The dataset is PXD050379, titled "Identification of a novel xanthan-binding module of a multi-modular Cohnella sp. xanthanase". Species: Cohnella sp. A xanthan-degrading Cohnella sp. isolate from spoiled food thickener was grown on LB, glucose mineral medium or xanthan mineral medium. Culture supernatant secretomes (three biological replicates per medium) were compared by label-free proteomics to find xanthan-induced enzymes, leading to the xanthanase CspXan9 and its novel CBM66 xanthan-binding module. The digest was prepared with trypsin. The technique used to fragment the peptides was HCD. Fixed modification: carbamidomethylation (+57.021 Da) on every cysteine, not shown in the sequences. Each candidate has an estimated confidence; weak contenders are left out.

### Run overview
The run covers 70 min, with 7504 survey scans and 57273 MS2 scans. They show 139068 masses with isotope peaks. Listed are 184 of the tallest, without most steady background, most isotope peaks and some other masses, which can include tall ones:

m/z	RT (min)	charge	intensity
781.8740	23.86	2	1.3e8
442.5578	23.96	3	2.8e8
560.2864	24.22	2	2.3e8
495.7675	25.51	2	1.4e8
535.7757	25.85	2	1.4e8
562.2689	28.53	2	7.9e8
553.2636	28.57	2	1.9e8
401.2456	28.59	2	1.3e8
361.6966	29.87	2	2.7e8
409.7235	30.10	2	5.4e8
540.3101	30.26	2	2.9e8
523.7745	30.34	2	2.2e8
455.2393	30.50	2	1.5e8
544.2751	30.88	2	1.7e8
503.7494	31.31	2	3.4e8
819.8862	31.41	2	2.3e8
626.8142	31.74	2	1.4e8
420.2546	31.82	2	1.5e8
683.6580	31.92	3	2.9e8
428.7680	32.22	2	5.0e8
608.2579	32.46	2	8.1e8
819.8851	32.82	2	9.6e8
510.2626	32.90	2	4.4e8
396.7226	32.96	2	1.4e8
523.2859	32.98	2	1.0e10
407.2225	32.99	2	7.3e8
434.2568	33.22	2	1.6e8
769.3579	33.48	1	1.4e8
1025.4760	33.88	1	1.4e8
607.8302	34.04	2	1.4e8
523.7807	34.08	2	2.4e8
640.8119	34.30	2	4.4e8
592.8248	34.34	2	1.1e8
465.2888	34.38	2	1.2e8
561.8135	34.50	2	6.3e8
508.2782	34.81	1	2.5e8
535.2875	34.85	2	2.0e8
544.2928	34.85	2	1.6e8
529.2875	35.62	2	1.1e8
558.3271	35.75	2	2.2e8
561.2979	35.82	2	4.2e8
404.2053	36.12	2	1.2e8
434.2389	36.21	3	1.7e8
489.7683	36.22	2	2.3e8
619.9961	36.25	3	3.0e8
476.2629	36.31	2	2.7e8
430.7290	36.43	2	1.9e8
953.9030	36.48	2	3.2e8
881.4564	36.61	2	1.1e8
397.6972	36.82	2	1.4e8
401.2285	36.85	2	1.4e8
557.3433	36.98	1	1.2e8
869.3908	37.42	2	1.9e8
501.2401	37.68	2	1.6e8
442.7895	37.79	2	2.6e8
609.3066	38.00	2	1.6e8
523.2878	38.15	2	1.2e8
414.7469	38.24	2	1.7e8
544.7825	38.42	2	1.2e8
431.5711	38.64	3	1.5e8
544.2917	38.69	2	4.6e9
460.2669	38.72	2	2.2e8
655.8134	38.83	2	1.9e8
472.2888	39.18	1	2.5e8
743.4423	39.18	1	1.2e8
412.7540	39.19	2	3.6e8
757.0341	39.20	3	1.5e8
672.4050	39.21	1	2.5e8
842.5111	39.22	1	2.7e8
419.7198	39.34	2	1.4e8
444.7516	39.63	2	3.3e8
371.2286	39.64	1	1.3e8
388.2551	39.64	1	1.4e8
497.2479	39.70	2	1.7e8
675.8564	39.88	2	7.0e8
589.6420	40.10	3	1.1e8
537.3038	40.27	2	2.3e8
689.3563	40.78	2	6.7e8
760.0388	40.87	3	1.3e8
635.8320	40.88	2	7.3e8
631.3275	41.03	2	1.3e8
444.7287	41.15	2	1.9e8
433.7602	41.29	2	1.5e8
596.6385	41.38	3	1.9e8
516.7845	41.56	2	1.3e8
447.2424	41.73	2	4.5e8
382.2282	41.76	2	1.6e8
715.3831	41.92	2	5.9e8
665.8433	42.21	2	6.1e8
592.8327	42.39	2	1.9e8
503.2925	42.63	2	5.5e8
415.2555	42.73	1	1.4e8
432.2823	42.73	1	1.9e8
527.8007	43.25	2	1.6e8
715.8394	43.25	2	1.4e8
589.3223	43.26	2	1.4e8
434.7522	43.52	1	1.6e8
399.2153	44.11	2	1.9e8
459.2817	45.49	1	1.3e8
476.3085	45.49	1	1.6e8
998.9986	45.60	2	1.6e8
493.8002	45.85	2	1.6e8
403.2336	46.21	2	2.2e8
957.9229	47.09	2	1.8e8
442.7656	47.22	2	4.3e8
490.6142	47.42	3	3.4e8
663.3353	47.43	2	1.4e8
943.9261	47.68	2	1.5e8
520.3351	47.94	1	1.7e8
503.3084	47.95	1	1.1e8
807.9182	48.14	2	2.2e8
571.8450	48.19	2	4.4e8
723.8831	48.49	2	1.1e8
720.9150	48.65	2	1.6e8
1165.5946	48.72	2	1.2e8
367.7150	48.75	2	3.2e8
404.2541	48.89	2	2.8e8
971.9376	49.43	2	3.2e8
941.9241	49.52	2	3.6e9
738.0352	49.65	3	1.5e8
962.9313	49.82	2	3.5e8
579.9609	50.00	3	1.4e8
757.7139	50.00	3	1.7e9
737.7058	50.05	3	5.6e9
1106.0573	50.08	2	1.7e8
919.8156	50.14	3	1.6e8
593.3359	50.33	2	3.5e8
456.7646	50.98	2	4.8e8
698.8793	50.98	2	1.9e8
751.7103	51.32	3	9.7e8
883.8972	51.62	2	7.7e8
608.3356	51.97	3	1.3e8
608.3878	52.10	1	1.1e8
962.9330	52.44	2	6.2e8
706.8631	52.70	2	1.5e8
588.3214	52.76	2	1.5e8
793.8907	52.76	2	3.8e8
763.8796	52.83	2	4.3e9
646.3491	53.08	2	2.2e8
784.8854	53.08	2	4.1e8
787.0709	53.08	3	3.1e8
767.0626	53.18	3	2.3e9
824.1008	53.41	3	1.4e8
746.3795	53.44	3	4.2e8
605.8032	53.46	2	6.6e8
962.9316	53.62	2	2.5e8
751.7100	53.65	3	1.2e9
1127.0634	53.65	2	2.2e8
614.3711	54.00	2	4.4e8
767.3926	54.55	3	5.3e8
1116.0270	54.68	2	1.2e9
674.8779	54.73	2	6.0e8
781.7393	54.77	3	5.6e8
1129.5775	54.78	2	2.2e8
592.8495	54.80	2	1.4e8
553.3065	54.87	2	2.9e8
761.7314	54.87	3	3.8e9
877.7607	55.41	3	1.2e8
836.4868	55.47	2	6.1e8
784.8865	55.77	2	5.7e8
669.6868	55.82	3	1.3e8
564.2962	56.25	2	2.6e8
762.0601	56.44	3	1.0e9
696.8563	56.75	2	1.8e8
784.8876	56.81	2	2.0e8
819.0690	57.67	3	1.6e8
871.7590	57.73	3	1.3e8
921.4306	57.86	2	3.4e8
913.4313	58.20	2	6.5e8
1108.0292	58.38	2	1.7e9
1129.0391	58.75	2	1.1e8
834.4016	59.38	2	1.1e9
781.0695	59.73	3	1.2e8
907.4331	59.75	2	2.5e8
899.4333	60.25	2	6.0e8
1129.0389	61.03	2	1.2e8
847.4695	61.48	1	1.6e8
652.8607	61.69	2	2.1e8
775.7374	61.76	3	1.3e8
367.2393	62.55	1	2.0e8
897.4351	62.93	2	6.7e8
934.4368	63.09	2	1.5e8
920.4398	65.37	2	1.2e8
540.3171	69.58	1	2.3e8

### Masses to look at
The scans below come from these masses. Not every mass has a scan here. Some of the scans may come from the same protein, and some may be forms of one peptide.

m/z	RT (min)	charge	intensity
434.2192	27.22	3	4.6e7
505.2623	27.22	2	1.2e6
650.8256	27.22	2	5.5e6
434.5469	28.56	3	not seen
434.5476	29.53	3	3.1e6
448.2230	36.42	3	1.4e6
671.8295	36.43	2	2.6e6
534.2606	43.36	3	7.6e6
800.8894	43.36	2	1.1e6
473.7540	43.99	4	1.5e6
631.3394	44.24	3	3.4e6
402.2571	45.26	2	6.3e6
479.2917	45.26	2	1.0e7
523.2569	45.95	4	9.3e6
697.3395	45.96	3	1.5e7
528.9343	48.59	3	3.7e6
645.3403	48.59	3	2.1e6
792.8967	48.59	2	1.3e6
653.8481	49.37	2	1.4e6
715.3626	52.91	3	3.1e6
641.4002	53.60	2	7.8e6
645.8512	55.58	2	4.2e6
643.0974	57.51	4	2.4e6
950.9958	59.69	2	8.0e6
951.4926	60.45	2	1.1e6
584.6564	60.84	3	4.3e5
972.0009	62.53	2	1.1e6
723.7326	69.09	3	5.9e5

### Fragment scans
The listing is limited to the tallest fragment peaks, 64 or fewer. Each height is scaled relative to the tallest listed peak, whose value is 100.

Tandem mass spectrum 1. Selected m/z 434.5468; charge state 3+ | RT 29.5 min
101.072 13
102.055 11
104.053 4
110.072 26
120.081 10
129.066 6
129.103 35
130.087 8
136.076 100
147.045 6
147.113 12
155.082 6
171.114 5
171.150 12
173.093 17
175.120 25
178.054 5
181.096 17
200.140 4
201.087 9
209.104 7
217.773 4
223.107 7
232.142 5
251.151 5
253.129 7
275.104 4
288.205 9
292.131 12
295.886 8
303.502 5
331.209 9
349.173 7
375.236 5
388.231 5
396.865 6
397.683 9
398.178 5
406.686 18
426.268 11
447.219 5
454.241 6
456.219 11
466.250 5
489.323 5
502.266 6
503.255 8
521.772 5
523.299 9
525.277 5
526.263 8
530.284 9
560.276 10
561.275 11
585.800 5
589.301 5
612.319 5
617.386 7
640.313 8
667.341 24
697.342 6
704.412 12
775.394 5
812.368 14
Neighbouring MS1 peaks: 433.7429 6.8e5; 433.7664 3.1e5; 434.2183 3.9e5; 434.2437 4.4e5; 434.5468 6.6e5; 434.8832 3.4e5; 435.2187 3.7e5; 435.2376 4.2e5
Best match: YQVVN(deam)HNDVGR
Est. probability: 99%
Source protein: Peroxiredoxin (KB449_19470, A0ABT6TJY9, Cohnella hashimotonis)
Marked peaks:
- Q immonium, 101.072
- H immonium, 110.072
- Y immonium, 136.076
- y1+, 175.120
- y2+, 232.142
- b2-NH3+, 275.104
- b2+, 292.131
- y3+, 331.209
- y6++, 349.173
- y7-H2O++, 397.683
- y7-NH3++, 398.178
- y7++, 406.686
- y8-H2O++, 447.219
- y8++, 456.219
- y5+, 560.276
- y10-NH3++, 561.275
- y6+, 697.342
- y7+, 812.368

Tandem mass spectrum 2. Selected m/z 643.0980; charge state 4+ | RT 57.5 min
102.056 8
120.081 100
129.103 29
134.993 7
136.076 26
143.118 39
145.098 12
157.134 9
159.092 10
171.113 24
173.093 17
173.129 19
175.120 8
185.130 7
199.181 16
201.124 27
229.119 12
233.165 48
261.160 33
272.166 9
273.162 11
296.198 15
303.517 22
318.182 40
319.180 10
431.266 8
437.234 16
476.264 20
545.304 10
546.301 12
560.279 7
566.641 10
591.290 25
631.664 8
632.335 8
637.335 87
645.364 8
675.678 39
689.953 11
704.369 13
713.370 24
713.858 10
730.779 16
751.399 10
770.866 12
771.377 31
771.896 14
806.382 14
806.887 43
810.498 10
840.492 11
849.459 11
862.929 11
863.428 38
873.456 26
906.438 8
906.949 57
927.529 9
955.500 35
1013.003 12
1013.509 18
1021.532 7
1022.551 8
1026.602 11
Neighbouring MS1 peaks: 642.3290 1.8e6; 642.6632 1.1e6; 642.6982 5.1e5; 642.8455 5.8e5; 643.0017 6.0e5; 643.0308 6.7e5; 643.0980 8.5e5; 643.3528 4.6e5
Best match: GLFIIDPDGVLKYQVVNHNDVGR with an M+1 precursor
Est. probability: 85%
Next best: another sequence or form (confidence 15%)
Source protein: Peroxiredoxin (KB449_19470, A0ABT6TJY9, Cohnella hashimotonis)
Marked peaks:
- F immonium, 120.081
- Y immonium, 136.076
- a2+, 143.118
- b2+, 171.113
- y1+, 175.120
- b3+, 318.182
- b4+, 431.266
- y5+, 560.279
- y15+++, 566.641
- y17+++, 637.335
- y18+++, 675.678
- y19+++, 713.370
- y15++, 849.459
- y17++, 955.500
- y18++, 1013.003
- y18++ M+1, 1013.509

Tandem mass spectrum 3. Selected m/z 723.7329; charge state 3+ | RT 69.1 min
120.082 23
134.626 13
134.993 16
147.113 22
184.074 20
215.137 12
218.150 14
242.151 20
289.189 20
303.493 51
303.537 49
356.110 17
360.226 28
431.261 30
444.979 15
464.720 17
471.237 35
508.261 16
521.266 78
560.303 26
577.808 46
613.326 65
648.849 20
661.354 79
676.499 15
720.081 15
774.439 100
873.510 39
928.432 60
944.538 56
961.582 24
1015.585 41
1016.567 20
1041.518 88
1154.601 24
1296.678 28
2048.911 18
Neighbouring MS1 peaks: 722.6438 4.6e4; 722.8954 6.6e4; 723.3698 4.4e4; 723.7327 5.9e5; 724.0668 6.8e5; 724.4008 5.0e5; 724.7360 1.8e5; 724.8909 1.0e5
Best match: EDIDRAVELIAAVLTEAAAAK
Est. probability: 99%
Source protein: Acetylornithine aminotransferase (argD, A0ABT6TVM3, Cohnella hashimotonis)
Marked peaks:
- y1+, 147.113
- int LT, 215.137
- y2+, 218.150
- int AAV, 242.151
- y3+, 289.189
- y4+, 360.226
- y5+, 431.261
- b8++, 464.720
- b9++, 521.266
- y6+, 560.303
- b10++, 577.808
- b11++, 613.326
- b12++, 648.849
- y7+, 661.354
- y8+, 774.439
- y9+, 873.510
- b8+, 928.432
- y10+, 944.538
- y11+, 1015.585
- b9+, 1041.518
- b10+, 1154.601
- b12+, 1296.678

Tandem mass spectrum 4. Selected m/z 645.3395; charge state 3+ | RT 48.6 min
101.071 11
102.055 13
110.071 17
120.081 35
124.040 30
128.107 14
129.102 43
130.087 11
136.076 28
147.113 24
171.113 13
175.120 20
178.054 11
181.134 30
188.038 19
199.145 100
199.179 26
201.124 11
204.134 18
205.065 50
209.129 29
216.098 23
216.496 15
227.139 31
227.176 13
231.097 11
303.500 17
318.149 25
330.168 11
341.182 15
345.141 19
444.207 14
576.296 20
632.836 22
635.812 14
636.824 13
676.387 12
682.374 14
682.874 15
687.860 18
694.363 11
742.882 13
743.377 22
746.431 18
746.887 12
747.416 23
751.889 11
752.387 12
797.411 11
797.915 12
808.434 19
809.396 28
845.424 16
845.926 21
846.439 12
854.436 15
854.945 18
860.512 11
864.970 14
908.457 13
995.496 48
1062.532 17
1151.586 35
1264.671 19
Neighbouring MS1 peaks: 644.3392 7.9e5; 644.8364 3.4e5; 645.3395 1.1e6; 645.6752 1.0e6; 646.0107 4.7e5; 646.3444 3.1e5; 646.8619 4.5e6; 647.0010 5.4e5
Best match: (ac)-ALNTEVLGVSVDSVHSHK
Est. probability: 75%
Next best: another sequence or form (confidence 25%)
Source protein: Peroxiredoxin (KB449_19470, A0ABT6TJY9, Cohnella hashimotonis), if the peptide is right
Marked peaks:
- E immonium, 102.055
- H immonium, 110.071
- y1-H2O+, 129.102
- y1-NH3+, 130.087
- y1+, 147.113
- a2+, 199.145
- b2-H2O+, 209.129
- b2+, 227.139
- int TEV, 330.168
- b3+, 341.182
- int NTE, 345.141
- int NTEV, 444.207
- y11++, 576.296
- y12++, 632.836
- y13++, 682.374
- y13++ M+1, 682.874
- y6+, 694.363
- y14++, 746.887
- y15++, 797.411
- y15++ M+1, 797.915
- y7+, 809.396
- y16-H2O++, 845.424
- y16-NH3++, 845.926
- y16++, 854.436
- y8+, 908.457
- y9+, 995.496
- y11+, 1151.586
- y12+, 1264.671

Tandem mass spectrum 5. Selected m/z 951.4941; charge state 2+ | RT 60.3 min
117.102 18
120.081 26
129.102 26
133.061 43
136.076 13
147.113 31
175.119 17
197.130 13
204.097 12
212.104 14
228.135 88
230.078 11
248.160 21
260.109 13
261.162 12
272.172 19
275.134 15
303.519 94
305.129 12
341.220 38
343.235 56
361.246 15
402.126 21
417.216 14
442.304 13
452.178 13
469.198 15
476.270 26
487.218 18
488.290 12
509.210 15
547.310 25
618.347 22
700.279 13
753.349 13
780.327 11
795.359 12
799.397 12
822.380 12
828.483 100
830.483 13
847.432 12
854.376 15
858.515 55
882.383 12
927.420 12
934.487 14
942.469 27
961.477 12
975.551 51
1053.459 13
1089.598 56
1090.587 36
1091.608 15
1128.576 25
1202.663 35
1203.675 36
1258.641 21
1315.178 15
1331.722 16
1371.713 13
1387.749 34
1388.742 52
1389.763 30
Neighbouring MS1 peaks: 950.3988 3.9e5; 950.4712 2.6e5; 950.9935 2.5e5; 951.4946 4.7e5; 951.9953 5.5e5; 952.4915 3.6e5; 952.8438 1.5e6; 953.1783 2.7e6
Best match: NDNGLGQLN(deam)FPLAADITK
Est. probability: 45%
Next best: NDNGLGQ(deam)LNFPLAADITK (confidence 25%); NDN(deam)GLGQLNFPLAADITK (confidence 25%)
Source protein: Peroxiredoxin (KB449_19470, A0ABT6TJY9, Cohnella hashimotonis)
Marked peaks (best match):
- F immonium, 120.081
- y1-H2O+, 129.102
- y1+, 147.113
- int GLG, 228.135
- b2+, 230.078
- y2+, 248.160
- y3-H2O+, 343.235
- y3+, 361.246
- y4+, 476.270
- y5+, 547.310
- y6+, 618.347
- b8-NH3+, 795.359
- y8+, 828.483
- b9+, 927.420
- precursor-H2O++, 942.469
- y9+, 975.551
- y10+, 1090.587
- y11+, 1203.675
- y12+, 1331.722
- y13-NH3+, 1371.713
- y13+, 1388.742

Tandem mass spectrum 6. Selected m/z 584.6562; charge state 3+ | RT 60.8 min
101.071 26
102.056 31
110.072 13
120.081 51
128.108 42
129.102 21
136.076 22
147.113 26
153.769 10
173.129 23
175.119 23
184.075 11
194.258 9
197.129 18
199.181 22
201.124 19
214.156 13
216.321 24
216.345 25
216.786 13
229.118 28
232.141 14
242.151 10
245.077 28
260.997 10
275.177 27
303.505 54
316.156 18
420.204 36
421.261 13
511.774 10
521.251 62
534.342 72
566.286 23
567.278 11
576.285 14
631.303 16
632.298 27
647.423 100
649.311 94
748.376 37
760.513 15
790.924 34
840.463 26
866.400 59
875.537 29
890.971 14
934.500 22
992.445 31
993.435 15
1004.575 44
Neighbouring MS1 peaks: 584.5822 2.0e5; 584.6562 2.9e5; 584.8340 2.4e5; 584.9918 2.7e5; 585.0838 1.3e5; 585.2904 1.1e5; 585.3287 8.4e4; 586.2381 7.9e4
Best match: HGLLLILDEVQTGMGR
Est. probability: 99%
Source protein: Acetylornithine aminotransferase (argD, A0ABT6TVM3, Cohnella hashimotonis)
Marked peaks:
- Q immonium, 101.071
- E immonium, 102.056
- H immonium, 110.072
- y1+, 175.119
- int LD-CO, 201.124
- int LD, 229.118
- y2+, 232.141
- int DE, 245.077
- y6-H2O++, 316.156
- y4+, 420.204
- b4+, 421.261
- y5+, 521.251
- b5+, 534.342
- y6-H2O+, 631.303
- b6+, 647.423
- y6+, 649.311
- y7+, 748.376
- b7+, 760.513
- b8+, 875.537
- y9+, 992.445
- b9+, 1004.575

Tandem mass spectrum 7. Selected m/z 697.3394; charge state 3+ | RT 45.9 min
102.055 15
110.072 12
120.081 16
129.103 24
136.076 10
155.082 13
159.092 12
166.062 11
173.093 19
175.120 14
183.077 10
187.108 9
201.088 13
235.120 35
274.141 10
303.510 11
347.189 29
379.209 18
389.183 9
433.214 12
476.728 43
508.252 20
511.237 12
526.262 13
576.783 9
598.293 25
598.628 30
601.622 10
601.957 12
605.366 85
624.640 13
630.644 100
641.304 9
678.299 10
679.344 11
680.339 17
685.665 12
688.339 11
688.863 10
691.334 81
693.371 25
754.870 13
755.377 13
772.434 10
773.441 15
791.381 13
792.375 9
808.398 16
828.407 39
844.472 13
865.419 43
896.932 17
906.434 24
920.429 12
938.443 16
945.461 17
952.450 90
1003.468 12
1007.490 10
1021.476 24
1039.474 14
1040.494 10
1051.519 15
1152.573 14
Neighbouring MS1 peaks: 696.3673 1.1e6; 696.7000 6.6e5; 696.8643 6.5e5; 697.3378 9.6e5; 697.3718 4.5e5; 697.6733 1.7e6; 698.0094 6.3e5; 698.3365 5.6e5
Best match: EAPHFNLETVSGDGKEFGR
Est. probability: 99%
Source protein: Peroxiredoxin (KB449_19470, A0ABT6TJY9, Cohnella hashimotonis)
Marked peaks:
- a1+, 102.055
- H immonium, 110.072
- F immonium, 120.081
- a2+, 173.093
- y1+, 175.120
- b2-H2O+, 183.077
- int VS, 187.108
- b2+, 201.088
- int PH, 235.120
- y6++, 347.189
- y3+, 379.209
- y8++, 433.214
- y9++, 476.728
- y4+, 508.252
- b9-H2O++, 511.237
- y10++, 526.262
- y11++, 576.783
- y16+++, 598.293
- y16+++ M+1, 598.628
- y17+++, 630.644
- y12++, 641.304
- b6-H2O+, 678.299
- precursor-H2O+++, 691.334
- y6+, 693.371
- y14++, 754.870
- y14++ M+1, 755.377
- b7-H2O+, 791.381
- b7-NH3+, 792.375
- y7+, 808.398
- y15++, 828.407
- y8+, 865.419
- y16++, 896.932
- b8-H2O+, 920.429
- b8+, 938.443
- y17++, 945.461
- y9+, 952.450
- b9-H2O+, 1021.476
- b9+, 1039.474
- y10+, 1051.519
- y11+, 1152.573

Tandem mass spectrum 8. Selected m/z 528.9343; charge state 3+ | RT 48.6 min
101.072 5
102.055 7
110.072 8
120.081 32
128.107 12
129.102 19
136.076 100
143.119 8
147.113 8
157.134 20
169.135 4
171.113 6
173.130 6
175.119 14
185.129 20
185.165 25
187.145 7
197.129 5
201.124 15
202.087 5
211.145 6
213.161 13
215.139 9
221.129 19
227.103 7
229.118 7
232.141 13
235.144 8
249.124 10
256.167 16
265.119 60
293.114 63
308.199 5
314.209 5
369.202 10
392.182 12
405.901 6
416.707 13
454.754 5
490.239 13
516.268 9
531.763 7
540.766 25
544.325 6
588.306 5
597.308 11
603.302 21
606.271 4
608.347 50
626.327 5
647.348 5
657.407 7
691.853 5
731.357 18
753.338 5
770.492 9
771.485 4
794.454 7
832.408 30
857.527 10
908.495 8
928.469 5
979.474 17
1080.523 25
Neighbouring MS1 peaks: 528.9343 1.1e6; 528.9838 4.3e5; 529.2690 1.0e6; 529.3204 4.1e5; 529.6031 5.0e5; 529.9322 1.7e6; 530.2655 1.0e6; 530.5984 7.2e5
Best match: YEVITFTQSFHGR
Est. probability: 99%
Source protein: Acetylornithine aminotransferase (argD, A0ABT6TVM3, Cohnella hashimotonis)
Marked peaks:
- Q immonium, 101.072
- E immonium, 102.055
- H immonium, 110.072
- F immonium, 120.081
- Y immonium, 136.076
- y1+, 175.119
- int VI-CO, 185.165
- int IT-CO, 187.145
- int IT-H2O, 197.129
- int EV-CO, 201.124
- int VI, 213.161
- int IT, 215.139
- int TF-CO, 221.129
- int EV, 229.118
- y2+, 232.141
- int TF, 249.124
- a2+, 265.119
- b2+, 293.114
- int VIT, 314.209
- y3+, 369.202
- b3+, 392.182
- y7++, 416.707
- y8++, 490.239
- y4+, 516.268
- y9-H2O++, 531.763
- y9++, 540.766
- b5-H2O+, 588.306
- y10++, 597.308
- y5+, 603.302
- y6+, 731.357
- y7+, 832.408
- y8+, 979.474
- y9+, 1080.523

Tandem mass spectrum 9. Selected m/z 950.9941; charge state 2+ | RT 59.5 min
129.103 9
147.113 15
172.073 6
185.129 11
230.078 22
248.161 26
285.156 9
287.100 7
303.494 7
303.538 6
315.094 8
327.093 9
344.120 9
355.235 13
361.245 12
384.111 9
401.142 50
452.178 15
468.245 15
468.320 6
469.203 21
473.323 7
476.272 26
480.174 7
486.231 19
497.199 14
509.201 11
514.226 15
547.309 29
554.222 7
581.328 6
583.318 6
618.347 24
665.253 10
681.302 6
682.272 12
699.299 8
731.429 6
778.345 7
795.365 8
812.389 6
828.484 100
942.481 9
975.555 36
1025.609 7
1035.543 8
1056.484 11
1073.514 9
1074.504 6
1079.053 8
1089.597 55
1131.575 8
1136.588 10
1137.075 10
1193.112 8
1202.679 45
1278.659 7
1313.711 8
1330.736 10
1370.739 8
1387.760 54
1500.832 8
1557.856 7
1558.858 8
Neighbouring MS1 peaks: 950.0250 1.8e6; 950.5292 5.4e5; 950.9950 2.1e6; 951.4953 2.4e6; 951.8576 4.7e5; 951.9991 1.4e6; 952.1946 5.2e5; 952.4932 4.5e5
Best match: NDNGLGQLNFPLAADITK
Est. probability: 99%
Source protein: Peroxiredoxin (KB449_19470, A0ABT6TJY9, Cohnella hashimotonis)
Marked peaks:
- y1-H2O+, 129.103
- y1+, 147.113
- int NG, 172.073
- int LA, 185.129
- b2+, 230.078
- y2+, 248.161
- int NGL, 285.156
- int DNG, 287.100
- b3-NH3+, 327.093
- b3+, 344.120
- y3+, 361.245
- b4-NH3+, 384.111
- b4+, 401.142
- int PLAAD, 468.245
- y4+, 476.272
- a5+, 486.231
- b5-NH3+, 497.199
- b5+, 514.226
- y5+, 547.309
- b6-NH3+, 554.222
- int PLAADI, 581.328
- y6+, 618.347
- b7-H2O+, 681.302
- b7+, 699.299
- y7+, 731.429
- b8-NH3+, 795.365
- b8+, 812.389
- y8+, 828.484
- precursor-NH3++, 942.481
- y9+, 975.555
- b10-NH3+, 1056.484
- y10+, 1089.597
- y11+, 1202.679
- y12-NH3+, 1313.711
- y12+, 1330.736
- y13-NH3+, 1370.739
- y13+, 1387.760
- y14+, 1500.832
- y15+, 1557.856
- y15+ M+1, 1558.858

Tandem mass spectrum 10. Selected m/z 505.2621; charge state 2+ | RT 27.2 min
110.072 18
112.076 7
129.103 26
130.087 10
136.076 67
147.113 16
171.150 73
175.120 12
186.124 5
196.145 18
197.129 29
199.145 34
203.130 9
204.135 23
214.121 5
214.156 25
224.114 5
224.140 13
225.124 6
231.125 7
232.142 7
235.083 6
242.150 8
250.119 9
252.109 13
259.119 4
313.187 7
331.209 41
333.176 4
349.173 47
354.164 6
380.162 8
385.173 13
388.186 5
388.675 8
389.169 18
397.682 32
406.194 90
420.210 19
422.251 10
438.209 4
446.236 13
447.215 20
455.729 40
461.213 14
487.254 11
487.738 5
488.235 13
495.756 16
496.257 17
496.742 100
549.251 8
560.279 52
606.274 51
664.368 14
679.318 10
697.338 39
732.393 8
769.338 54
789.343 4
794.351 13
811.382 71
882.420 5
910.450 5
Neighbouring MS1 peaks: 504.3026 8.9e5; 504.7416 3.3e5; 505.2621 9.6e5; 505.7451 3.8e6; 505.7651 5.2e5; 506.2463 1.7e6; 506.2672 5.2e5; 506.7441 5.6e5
Relative to scan 1, the neutral mass is about 292.11 Da lighter. The peaks in common include scan 1's y1+, y2+, y3+, y5+, y6+ and y6++.
Best match: VVNHNDVGR
Est. probability: 99%
Source protein: Peroxiredoxin (KB449_19470, A0ABT6TJY9, Cohnella hashimotonis)
Marked peaks:
- H immonium, 110.072
- a2+, 171.150
- y1+, 175.120
- int VN-CO, 186.124
- b2+, 199.145
- int VN, 214.121
- int NH-CO, 224.114
- y2+, 232.142
- int NH, 252.109
- b3+, 313.187
- y3+, 331.209
- y6++, 349.173
- y7-NH3++, 397.682
- y7++, 406.194
- y4+, 446.236
- y8-NH3++, 447.215
- y8++, 455.729
- precursor-H2O++, 496.257
- y5+, 560.279
- b6+, 679.318
- y6+, 697.338
- y7-NH3+, 794.351
- y7+, 811.382
- y8+, 910.450

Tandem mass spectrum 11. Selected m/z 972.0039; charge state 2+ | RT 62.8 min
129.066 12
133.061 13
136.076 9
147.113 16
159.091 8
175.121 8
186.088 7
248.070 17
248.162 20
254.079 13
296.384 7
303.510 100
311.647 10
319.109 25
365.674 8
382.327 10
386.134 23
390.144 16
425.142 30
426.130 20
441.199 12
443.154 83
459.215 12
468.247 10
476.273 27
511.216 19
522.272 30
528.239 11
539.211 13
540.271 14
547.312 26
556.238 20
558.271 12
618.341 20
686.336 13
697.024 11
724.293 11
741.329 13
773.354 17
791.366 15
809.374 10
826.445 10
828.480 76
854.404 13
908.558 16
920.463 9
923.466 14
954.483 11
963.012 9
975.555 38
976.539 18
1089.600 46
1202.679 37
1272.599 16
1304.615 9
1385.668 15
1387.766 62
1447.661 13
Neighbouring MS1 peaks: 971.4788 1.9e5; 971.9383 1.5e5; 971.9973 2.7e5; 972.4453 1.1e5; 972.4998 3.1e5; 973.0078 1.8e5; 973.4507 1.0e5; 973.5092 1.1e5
Best match: (ac)-NDNGLGQLNFPLAADITK
Est. probability: 45%
Next best: another sequence or form (confidence 55%)
Source protein: Peroxiredoxin (KB449_19470, A0ABT6TJY9, Cohnella hashimotonis), if the peptide is right
Marked peaks:
- a1+, 129.066
- y1+, 147.113
- int GQ, 186.088
- y2+, 248.162
- b2-H2O+, 254.079
- b3+, 386.134
- b4-H2O+, 425.142
- b4-NH3+, 426.130
- b4+, 443.154
- int PLAAD, 468.247
- y4+, 476.273
- b5-NH3+, 539.211
- y5+, 547.312
- b5+, 556.238
- y6+, 618.341
- b7-NH3+, 724.293
- b7+, 741.329
- y8+, 828.480
- b8+, 854.404
- y9+, 975.555
- y10+, 1089.600
- y11+, 1202.679
- y13+, 1387.766

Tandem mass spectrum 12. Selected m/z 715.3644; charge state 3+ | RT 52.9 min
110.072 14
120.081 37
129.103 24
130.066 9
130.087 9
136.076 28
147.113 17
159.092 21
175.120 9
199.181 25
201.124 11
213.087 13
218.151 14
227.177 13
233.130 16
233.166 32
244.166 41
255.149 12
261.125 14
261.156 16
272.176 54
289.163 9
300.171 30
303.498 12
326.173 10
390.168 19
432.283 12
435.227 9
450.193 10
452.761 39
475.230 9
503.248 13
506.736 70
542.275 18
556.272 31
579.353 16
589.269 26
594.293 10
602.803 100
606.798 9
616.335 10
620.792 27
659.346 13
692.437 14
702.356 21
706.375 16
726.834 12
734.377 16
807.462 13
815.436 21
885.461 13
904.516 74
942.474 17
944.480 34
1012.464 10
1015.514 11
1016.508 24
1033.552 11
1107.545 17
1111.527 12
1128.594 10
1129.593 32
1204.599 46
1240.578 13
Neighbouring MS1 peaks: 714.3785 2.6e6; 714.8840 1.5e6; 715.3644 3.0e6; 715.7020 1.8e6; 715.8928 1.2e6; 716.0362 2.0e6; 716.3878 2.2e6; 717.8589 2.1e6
Best match: LFAHQHYDVEPDIFTLAK
Est. probability: 99%
Source protein: Acetylornithine aminotransferase (argD, A0ABT6TVM3, Cohnella hashimotonis)
Marked peaks:
- H immonium, 110.072
- F immonium, 120.081
- y1-H2O+, 129.103
- y1-NH3+, 130.087
- Y immonium, 136.076
- y1+, 147.113
- y2-NH3+, 201.124
- int PD, 213.087
- y2+, 218.151
- a2+, 233.166
- int VEP, 326.173
- y4+, 432.283
- y8++, 452.761
- b8++, 506.736
- b9++, 556.272
- y5+, 579.353
- b10++, 620.792
- y6+, 692.437
- a6+, 706.375
- b12++, 726.834
- b6+, 734.377
- y7+, 807.462
- y8+, 904.516
- y16++, 942.474
- b8+, 1012.464
- y9+, 1033.552
- b9+, 1111.527
- b10+, 1240.578

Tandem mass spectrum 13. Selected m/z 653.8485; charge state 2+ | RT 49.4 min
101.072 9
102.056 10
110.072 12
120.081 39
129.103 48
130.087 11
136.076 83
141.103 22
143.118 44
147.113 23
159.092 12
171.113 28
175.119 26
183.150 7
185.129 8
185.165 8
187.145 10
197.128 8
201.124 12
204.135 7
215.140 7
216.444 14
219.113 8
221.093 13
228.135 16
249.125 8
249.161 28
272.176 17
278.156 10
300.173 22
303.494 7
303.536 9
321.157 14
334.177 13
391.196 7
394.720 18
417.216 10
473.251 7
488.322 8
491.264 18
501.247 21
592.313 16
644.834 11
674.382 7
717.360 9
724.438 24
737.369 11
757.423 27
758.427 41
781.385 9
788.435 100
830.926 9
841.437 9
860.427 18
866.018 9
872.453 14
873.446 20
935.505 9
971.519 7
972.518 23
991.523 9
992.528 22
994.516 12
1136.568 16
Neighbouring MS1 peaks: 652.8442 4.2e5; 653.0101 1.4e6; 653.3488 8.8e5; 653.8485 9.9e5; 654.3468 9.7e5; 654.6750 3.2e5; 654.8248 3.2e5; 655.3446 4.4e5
Best match: GIGSGFPVGAM(ox)LGK
Est. probability: 99%
Source protein: Acetylornithine aminotransferase (argD, A0ABT6TVM3, Cohnella hashimotonis)
Marked peaks:
- F immonium, 120.081
- y1-H2O+, 129.103
- y1-NH3+, 130.087
- a2+, 143.118
- y1+, 147.113
- b2+, 171.113
- y2+, 204.135
- b3+, 228.135
- y8++, 394.720
- b6-H2O+, 501.247
- y6+, 592.313
- y8-CH4SO+, 724.438
- y8+, 788.435
- y9+, 935.505
- y10+, 992.528

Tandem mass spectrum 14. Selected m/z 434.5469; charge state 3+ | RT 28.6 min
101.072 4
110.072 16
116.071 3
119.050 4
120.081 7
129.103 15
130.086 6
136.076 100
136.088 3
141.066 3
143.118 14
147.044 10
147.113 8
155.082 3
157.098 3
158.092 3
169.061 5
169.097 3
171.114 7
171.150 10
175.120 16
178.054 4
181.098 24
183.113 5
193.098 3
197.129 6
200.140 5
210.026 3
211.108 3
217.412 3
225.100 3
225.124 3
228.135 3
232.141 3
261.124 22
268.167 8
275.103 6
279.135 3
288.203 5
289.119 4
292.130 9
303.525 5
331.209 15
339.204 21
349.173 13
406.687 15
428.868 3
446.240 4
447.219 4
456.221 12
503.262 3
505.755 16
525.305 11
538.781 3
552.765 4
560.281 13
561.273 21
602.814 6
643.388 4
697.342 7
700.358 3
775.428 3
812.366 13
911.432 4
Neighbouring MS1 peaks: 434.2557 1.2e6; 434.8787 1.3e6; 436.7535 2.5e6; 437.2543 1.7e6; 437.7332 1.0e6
Same precursor as scan 1. Recurring here: scan 1's y2+, y3+, y5+, y6+, y6++, y7+, y7++ and y8++.
Best match: YQVVN(deam)HNDVGR
Est. probability: 99%
Source protein: Peroxiredoxin (KB449_19470, A0ABT6TJY9, Cohnella hashimotonis)
Marked peaks:
- Q immonium, 101.072
- H immonium, 110.072
- int VG-CO, 129.103
- Y immonium, 136.076
- int VG, 157.098
- y1-NH3+, 158.092
- y1+, 175.120
- int QV-CO, 200.140
- int QV, 228.135
- y2+, 232.141
- b2-NH3+, 275.103
- b2+, 292.130
- y3+, 331.209
- y6++, 349.173
- y7++, 406.687
- precursor-NH3+++, 428.868
- y4+, 446.240
- y8-H2O++, 447.219
- y8++, 456.221
- y9++, 505.755
- y5+, 560.281
- y10-NH3++, 561.273
- y6+, 697.342
- y7+, 812.366
- y8+, 911.432

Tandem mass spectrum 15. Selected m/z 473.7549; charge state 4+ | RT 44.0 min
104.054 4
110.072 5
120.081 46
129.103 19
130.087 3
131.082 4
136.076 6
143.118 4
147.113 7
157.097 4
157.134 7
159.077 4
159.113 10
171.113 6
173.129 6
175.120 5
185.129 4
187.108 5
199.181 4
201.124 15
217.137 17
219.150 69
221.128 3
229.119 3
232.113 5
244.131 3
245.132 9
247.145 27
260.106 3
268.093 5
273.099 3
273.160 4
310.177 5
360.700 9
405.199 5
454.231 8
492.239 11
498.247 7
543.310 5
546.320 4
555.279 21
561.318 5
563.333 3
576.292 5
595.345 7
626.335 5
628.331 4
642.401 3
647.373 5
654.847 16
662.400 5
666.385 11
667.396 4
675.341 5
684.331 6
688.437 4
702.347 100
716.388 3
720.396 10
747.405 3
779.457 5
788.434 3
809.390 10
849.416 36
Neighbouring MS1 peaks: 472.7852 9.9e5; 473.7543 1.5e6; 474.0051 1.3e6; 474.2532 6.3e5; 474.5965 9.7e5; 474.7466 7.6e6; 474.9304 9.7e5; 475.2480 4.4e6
Best match: ALNTEVLGVSVDSVHSHK
Est. probability: 90%
Source protein: Peroxiredoxin (KB449_19470, A0ABT6TJY9, Cohnella hashimotonis)
Marked peaks:
- H immonium, 110.072
- y1-H2O+, 129.103
- y1-NH3+, 130.087
- y1+, 147.113
- a2+, 157.134
- b2+, 185.129
- y7++, 405.199
- y9++, 498.247
- y11++, 576.292
- b6+, 628.331
- y7+, 809.390
Likely interfering peptide: VFFTGSYK (2+), giving b2+ 247.145, y2+ 310.177, y4+ 454.231, y5+ 555.279, y6+ 702.347, y7+ 849.416

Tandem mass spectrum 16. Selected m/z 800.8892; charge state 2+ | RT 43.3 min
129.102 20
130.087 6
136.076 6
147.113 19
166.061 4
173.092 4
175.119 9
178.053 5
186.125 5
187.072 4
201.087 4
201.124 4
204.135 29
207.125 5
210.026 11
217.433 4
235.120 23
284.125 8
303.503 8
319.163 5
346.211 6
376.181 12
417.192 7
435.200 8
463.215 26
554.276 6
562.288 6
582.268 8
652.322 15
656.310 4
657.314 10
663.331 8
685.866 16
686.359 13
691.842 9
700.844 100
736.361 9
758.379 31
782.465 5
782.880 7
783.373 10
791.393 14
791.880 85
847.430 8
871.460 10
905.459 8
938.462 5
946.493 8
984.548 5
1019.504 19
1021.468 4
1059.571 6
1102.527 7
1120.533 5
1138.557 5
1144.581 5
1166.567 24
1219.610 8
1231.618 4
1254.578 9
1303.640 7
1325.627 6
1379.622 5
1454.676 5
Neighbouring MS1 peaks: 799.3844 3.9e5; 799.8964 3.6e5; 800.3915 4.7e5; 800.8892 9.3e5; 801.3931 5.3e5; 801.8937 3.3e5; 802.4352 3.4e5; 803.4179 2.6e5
Compared with scan 7, this peptide measures about 489.23 Da lighter. Shared peaks include scan 7's b2+. Shifted by that mass: that scan's y6+ to 204.135 (y2+ here), y7+ to 319.163 (y3+ here), y8+ to 376.181 (y4+ here), y9+ to 463.215 (y5+ here), y10+ to 562.288 (y6+ here).
Best match: EAPHFNLETVSGDGK
Est. probability: 99%
Source protein: Peroxiredoxin (KB449_19470, A0ABT6TJY9, Cohnella hashimotonis)
Marked peaks:
- y1-H2O+, 129.102
- y1-NH3+, 130.087
- y1+, 147.113
- a2+, 173.092
- y2-H2O+, 186.125
- b2+, 201.087
- int TV, 201.124
- y2+, 204.135
- int PH-CO, 207.125
- int PH, 235.120
- y3+, 319.163
- y4+, 376.181
- b4-H2O+, 417.192
- b4+, 435.200
- y5+, 463.215
- a5+, 554.276
- y6+, 562.288
- b5+, 582.268
- y12++, 652.322
- y7+, 663.331
- y13-H2O++, 691.842
- y13++, 700.844
- y14++, 736.361
- b7-H2O+, 791.393
- precursor-H2O++, 791.880
- y9+, 905.459
- y10+, 1019.504
- b9-H2O+, 1021.468
- b10-H2O+, 1120.533
- b10+, 1138.557
- y11+, 1166.567
- y12+, 1303.640
- b13-H2O+, 1379.622
- b14+, 1454.676

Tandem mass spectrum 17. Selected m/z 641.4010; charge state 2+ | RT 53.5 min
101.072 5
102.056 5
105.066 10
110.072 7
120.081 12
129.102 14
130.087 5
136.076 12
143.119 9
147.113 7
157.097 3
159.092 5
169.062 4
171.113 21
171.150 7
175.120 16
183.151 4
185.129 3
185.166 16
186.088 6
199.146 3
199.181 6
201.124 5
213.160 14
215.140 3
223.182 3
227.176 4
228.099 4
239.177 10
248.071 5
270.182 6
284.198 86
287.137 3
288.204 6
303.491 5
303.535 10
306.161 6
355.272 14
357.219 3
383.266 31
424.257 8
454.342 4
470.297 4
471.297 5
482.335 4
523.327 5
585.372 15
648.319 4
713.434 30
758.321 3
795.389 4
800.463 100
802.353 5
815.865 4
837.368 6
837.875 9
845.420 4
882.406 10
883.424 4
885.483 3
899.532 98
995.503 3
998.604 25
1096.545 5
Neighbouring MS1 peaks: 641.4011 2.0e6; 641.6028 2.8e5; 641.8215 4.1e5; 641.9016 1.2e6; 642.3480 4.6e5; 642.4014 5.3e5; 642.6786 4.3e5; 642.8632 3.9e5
Best match: GLLVVSAGPTVIR
Est. probability: 99%
Source protein: Acetylornithine aminotransferase (argD, A0ABT6TVM3, Cohnella hashimotonis)
Marked peaks:
- a2+, 143.119
- b2+, 171.113
- int VV-CO, 171.150
- y1+, 175.120
- int LV-CO, 185.166
- int VV, 199.146
- int LL-CO, 199.181
- int TV, 201.124
- int LV, 213.160
- int LL, 227.176
- b3+, 284.198
- y2+, 288.204
- a4+, 355.272
- y7++, 357.219
- b4+, 383.266
- a5+, 454.342
- y4-NH3+, 471.297
- b5+, 482.335
- y5+, 585.372
- y7+, 713.434
- y8+, 800.463
- y9+, 899.532
- y10+, 998.604

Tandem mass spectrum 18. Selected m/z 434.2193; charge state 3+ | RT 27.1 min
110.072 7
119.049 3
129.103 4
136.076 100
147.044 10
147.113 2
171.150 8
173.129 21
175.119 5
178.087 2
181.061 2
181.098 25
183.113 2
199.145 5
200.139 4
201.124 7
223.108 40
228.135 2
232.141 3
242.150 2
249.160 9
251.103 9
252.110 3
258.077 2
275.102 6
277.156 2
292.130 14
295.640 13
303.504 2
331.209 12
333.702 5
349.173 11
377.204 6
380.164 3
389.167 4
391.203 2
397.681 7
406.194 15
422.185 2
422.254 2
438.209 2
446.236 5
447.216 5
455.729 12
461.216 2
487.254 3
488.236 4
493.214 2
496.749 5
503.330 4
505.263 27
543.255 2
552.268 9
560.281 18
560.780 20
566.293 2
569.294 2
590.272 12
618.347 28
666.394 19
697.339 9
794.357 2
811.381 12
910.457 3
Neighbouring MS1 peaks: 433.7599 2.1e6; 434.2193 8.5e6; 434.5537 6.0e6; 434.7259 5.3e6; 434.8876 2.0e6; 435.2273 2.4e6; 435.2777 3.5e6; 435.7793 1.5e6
Against scan 1, the neutral mass is about 0.98 Da lighter. Recurring here: that scan's b2+, y1+, y2+, y3+, y5+, y6+ and y6++. Moved by the same mass, divided by the ion's charge: that scan's y7+ to 811.381, y7++ to 406.194, y8++ to 455.729.
Best match: YQVVNHNDVGR
Est. probability: 99%
Source protein: Peroxiredoxin (KB449_19470, A0ABT6TJY9, Cohnella hashimotonis)
Marked peaks:
- H immonium, 110.072
- Y immonium, 136.076
- int VV-CO, 171.150
- y1+, 175.119
- int VV, 199.145
- int QV-CO, 200.139
- int QV, 228.135
- y2+, 232.141
- int NH, 252.110
- b2-NH3+, 275.102
- b2+, 292.130
- y3+, 331.209
- y6++, 349.173
- y7-NH3++, 397.681
- y7++, 406.194
- y4+, 446.236
- y8-NH3++, 447.216
- y8++, 455.729
- y9-NH3++, 496.749
- y9++, 505.263
- y5-NH3+, 543.255
- y5+, 560.281
- y10-NH3++, 560.780
- y10++, 569.294
- y6+, 697.339
- y7-NH3+, 794.357
- y7+, 811.381
- y8+, 910.457

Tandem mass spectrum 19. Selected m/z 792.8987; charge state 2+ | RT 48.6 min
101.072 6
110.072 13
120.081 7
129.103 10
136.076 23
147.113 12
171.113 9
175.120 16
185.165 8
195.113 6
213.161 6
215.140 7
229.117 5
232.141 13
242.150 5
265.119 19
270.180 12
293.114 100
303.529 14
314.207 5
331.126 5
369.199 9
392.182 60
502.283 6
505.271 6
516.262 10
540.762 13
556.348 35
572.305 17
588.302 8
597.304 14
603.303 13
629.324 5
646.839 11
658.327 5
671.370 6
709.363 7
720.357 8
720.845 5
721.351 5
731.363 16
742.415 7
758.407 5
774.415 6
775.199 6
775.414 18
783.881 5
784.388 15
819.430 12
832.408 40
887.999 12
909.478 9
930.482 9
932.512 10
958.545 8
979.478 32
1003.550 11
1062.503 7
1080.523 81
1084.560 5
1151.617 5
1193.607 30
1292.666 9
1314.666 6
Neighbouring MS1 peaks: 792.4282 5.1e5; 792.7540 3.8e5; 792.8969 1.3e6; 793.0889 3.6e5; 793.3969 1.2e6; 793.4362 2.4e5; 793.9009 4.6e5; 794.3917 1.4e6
Same neutral mass as scan 8, in a different charge state and at about the same time. Recurring here: that scan's y4+, y5+, y6+, y7+, y8+, y9+, y9++ and y10++.
Best match: YEVITFTQSFHGR
Est. probability: 99%
Source protein: Acetylornithine aminotransferase (argD, A0ABT6TVM3, Cohnella hashimotonis)
Marked peaks:
- Q immonium, 101.072
- H immonium, 110.072
- F immonium, 120.081
- Y immonium, 136.076
- y1+, 175.120
- int VI-CO, 185.165
- int VI, 213.161
- int IT, 215.140
- int EV, 229.117
- y2+, 232.141
- a2+, 265.119
- b2+, 293.114
- int VIT, 314.207
- y3+, 369.199
- b3+, 392.182
- b4+, 505.271
- y4+, 516.262
- y9++, 540.762
- b5-H2O+, 588.302
- y10++, 597.304
- y5+, 603.303
- y11++, 646.839
- y6+, 731.363
- precursor-H2O++, 783.881
- precursor-NH3++, 784.388
- y7+, 832.408
- y8+, 979.478
- y9-H2O+, 1062.503
- y9+, 1080.523
- y10+, 1193.607
- y11+, 1292.666

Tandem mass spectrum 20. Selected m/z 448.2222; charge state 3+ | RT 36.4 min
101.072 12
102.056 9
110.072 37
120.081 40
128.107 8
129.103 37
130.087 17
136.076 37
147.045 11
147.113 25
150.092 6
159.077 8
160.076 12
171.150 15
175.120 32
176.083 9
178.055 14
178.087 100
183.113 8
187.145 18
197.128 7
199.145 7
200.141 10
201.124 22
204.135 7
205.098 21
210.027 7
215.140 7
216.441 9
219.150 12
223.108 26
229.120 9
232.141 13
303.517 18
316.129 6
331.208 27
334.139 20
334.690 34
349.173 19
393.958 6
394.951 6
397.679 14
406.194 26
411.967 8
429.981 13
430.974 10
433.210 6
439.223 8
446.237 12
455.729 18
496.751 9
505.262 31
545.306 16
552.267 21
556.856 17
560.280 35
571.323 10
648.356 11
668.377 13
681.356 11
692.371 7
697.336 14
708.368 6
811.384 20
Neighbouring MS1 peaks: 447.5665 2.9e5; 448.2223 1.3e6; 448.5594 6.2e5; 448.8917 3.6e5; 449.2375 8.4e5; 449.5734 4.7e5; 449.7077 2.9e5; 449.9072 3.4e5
Against scan 18, the neutral mass is about 42.01 Da heavier. Recurring here: that scan's y4+, y5+, y6+, y6++, y7+, y7++, y8++ and y9++. Shifted by that mass: that scan's b2+ to 334.139.
Best match: (ac)-YQVVNHNDVGR
Est. probability: 85%
Next best: another sequence or form (confidence 15%)
Source protein: Peroxiredoxin (KB449_19470, A0ABT6TJY9, Cohnella hashimotonis)
Marked peaks:
- Q immonium, 101.072
- H immonium, 110.072
- Y immonium, 136.076
- int VV-CO, 171.150
- y1+, 175.120
- a1+, 178.087
- int VV, 199.145
- y2+, 232.141
- b2-H2O+, 316.129
- y3+, 331.208
- b2+, 334.139
- y6++, 349.173
- y7-NH3++, 397.679
- y7++, 406.194
- b3+, 433.210
- y4+, 446.237
- y8++, 455.729
- y9-NH3++, 496.751
- y9++, 505.262
- y5+, 560.280
- y6+, 697.336
- y7+, 811.384

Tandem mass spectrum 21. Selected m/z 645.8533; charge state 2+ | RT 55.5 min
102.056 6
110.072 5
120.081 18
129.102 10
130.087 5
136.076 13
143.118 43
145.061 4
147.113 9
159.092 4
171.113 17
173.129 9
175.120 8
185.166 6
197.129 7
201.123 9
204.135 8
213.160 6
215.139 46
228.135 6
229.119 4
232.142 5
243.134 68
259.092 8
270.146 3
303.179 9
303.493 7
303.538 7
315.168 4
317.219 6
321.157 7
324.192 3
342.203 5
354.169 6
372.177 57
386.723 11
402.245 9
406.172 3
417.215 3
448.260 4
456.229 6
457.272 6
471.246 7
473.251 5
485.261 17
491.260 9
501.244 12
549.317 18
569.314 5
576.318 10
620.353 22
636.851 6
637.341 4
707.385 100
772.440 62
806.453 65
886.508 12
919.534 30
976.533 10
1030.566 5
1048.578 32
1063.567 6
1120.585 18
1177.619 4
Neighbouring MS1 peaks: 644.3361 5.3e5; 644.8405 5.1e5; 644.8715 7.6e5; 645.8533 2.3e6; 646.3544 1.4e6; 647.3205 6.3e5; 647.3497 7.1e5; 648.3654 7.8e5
Relative to scan 13, this peptide measures about 15.99 Da lighter. Recurring here: that scan's b2+, b3+, y1+ and y2+. Moved by the same mass, divided by the ion's charge: that scan's y6+ to 576.318, y8+ to 772.440, y8++ to 386.723, y10+ to 976.533.
Best match: GIGSGFPVGAMLGK
Est. probability: 99%
Source protein: Acetylornithine aminotransferase (argD, A0ABT6TVM3, Cohnella hashimotonis)
Marked peaks:
- F immonium, 120.081
- y1-H2O+, 129.102
- y1-NH3+, 130.087
- a2+, 143.118
- y1+, 147.113
- b2+, 171.113
- y2+, 204.135
- b3+, 228.135
- b4+, 315.168
- y3+, 317.219
- y8++, 386.723
- y4+, 448.260
- int PVGAM, 456.229
- b6-H2O+, 501.244
- int PVGAML, 569.314
- y6+, 576.318
- precursor-H2O++, 636.851
- precursor-NH3++, 637.341
- y8+, 772.440
- y10+, 976.533
- y11+, 1063.567
- y12+, 1120.585

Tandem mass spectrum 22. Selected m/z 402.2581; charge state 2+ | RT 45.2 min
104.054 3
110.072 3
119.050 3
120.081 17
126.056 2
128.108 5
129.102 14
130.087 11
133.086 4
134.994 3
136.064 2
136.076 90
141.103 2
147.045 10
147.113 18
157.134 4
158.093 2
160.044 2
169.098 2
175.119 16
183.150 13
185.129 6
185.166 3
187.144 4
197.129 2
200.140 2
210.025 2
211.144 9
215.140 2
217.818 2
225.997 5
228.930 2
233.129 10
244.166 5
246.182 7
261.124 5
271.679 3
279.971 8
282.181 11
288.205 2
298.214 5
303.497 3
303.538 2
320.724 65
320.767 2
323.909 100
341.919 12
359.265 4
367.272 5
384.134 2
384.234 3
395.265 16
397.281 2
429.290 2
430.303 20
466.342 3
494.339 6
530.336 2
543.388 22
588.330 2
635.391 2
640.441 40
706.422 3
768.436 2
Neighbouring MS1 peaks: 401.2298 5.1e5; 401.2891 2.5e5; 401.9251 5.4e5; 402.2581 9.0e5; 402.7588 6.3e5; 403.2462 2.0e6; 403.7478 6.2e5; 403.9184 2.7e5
Best match: YPIAIVK
Est. probability: 98%
Source protein: Acetylornithine aminotransferase (argD, A0ABT6TVM3, Cohnella hashimotonis)
Marked peaks:
- y1-H2O+, 129.102
- y1-NH3+, 130.087
- Y immonium, 136.076
- y1+, 147.113
- int IA-CO, 157.134
- int PI-CO, 183.150
- int IA, 185.129
- int PI, 211.144
- a2+, 233.129
- y2+, 246.182
- b2+, 261.124
- int PIA, 282.181
- int IAI, 298.214
- y6++, 320.724
- y3+, 359.265
- int PIAI, 395.265
- int IAIV, 397.281
- y4+, 430.303
- int PIAIV, 494.339
- y5+, 543.388
- y6+, 640.441

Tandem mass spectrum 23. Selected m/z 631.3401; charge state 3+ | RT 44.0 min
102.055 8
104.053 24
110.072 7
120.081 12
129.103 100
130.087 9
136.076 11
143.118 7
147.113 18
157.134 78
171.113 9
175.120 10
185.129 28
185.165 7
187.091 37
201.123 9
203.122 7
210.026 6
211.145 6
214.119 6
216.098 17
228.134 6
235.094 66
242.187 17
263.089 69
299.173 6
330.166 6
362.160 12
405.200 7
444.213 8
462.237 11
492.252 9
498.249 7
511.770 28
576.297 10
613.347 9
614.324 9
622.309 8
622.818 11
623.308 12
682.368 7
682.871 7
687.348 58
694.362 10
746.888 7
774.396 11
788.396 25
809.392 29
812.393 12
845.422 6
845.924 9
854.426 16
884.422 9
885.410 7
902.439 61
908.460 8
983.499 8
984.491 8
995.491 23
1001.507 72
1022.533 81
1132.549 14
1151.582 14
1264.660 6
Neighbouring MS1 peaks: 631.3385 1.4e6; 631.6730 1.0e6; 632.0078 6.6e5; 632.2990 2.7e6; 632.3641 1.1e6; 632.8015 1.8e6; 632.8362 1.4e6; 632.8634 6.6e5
The same neutral mass as scan 15, in a different charge state and at about the same time. Shared peaks include that scan's b2+, y1+, y7+, y7++, y9++ and y11++.
Best match: ALNTEVLGVSVDSVHSHK
Est. probability: 90%
Source protein: Peroxiredoxin (KB449_19470, A0ABT6TJY9, Cohnella hashimotonis)
Marked peaks:
- E immonium, 102.055
- H immonium, 110.072
- y1-H2O+, 129.103
- y1-NH3+, 130.087
- y1+, 147.113
- a2+, 157.134
- b2+, 185.129
- b3+, 299.173
- int TEV, 330.166
- int HSH, 362.160
- y7++, 405.200
- int NTEV, 444.213
- y9++, 498.249
- y11++, 576.297
- y13++, 682.368
- y13++ M+1, 682.871
- y6+, 694.362
- y14++, 746.888
- y7+, 809.392
- y16-H2O++, 845.422
- y16-NH3++, 845.924
- y8+, 908.460
- y9+, 995.491
- y11+, 1151.582
- y12+, 1264.660

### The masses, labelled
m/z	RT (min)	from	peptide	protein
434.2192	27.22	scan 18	YQVVNHNDVGR	Peroxiredoxin (A0ABT6TJY9)
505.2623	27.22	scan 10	VVNHNDVGR	Peroxiredoxin (A0ABT6TJY9)
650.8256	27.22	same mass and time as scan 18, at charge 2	YQVVNHNDVGR	Peroxiredoxin (A0ABT6TJY9)
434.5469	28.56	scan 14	YQVVN(deam)HNDVGR	Peroxiredoxin (A0ABT6TJY9)
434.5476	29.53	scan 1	YQVVN(deam)HNDVGR	Peroxiredoxin (A0ABT6TJY9)
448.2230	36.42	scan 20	(ac)-YQVVNHNDVGR	Peroxiredoxin (A0ABT6TJY9)
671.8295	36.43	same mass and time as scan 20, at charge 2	(ac)-YQVVNHNDVGR	Peroxiredoxin (A0ABT6TJY9)
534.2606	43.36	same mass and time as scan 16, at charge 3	EAPHFNLETVSGDGK	Peroxiredoxin (A0ABT6TJY9)
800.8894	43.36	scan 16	EAPHFNLETVSGDGK	Peroxiredoxin (A0ABT6TJY9)
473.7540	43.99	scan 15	ALNTEVLGVSVDSVHSHK	Peroxiredoxin (A0ABT6TJY9)
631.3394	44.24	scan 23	ALNTEVLGVSVDSVHSHK	Peroxiredoxin (A0ABT6TJY9)
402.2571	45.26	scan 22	YPIAIVK	argD
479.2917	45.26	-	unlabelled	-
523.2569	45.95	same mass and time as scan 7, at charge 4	EAPHFNLETVSGDGKEFGR	Peroxiredoxin (A0ABT6TJY9)
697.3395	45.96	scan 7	EAPHFNLETVSGDGKEFGR	Peroxiredoxin (A0ABT6TJY9)
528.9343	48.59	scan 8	YEVITFTQSFHGR	argD
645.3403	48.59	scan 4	(ac)-ALNTEVLGVSVDSVHSHK (uncertain)	Peroxiredoxin (A0ABT6TJY9), if the peptide is right
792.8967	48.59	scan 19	YEVITFTQSFHGR	argD
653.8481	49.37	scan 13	GIGSGFPVGAM(ox)LGK	argD
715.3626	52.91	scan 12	LFAHQHYDVEPDIFTLAK	argD
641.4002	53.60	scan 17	GLLVVSAGPTVIR	argD
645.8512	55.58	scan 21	GIGSGFPVGAMLGK	argD
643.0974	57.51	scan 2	GLFIIDPDGVLKYQVVNHNDVGR with an M+1 precursor	Peroxiredoxin (A0ABT6TJY9)
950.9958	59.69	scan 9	NDNGLGQLNFPLAADITK	Peroxiredoxin (A0ABT6TJY9)
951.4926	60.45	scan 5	NDNGLGQLN(deam)FPLAADITK (site uncertain)	Peroxiredoxin (A0ABT6TJY9)
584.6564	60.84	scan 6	HGLLLILDEVQTGMGR	argD
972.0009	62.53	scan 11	(ac)-NDNGLGQLNFPLAADITK (only a guess)	Peroxiredoxin (A0ABT6TJY9), if the peptide is right
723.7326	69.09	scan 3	EDIDRAVELIAAVLTEAAAAK	argD

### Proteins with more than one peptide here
- Scans 1, 2, 5, 7, 9, 10, 14, 15, 16, 18, 20 and 23: 7 peptides of Peroxiredoxin (KB449_19470, A0ABT6TJY9, Cohnella hashimotonis). These scans cover residues 9-27, 67-84, 92-109 and 128-150 of its 182 residues. Scans 4 and 11 may belong here too.
- Scans 3, 6, 8, 12, 13, 17, 19, 21 and 22: 7 peptides of Acetylornithine aminotransferase (argD, A0ABT6TVM3, Cohnella hashimotonis). These scans cover residues 11-17, 119-131, 206-221, 225-256, 348-360 and 370-390 of its 393 residues.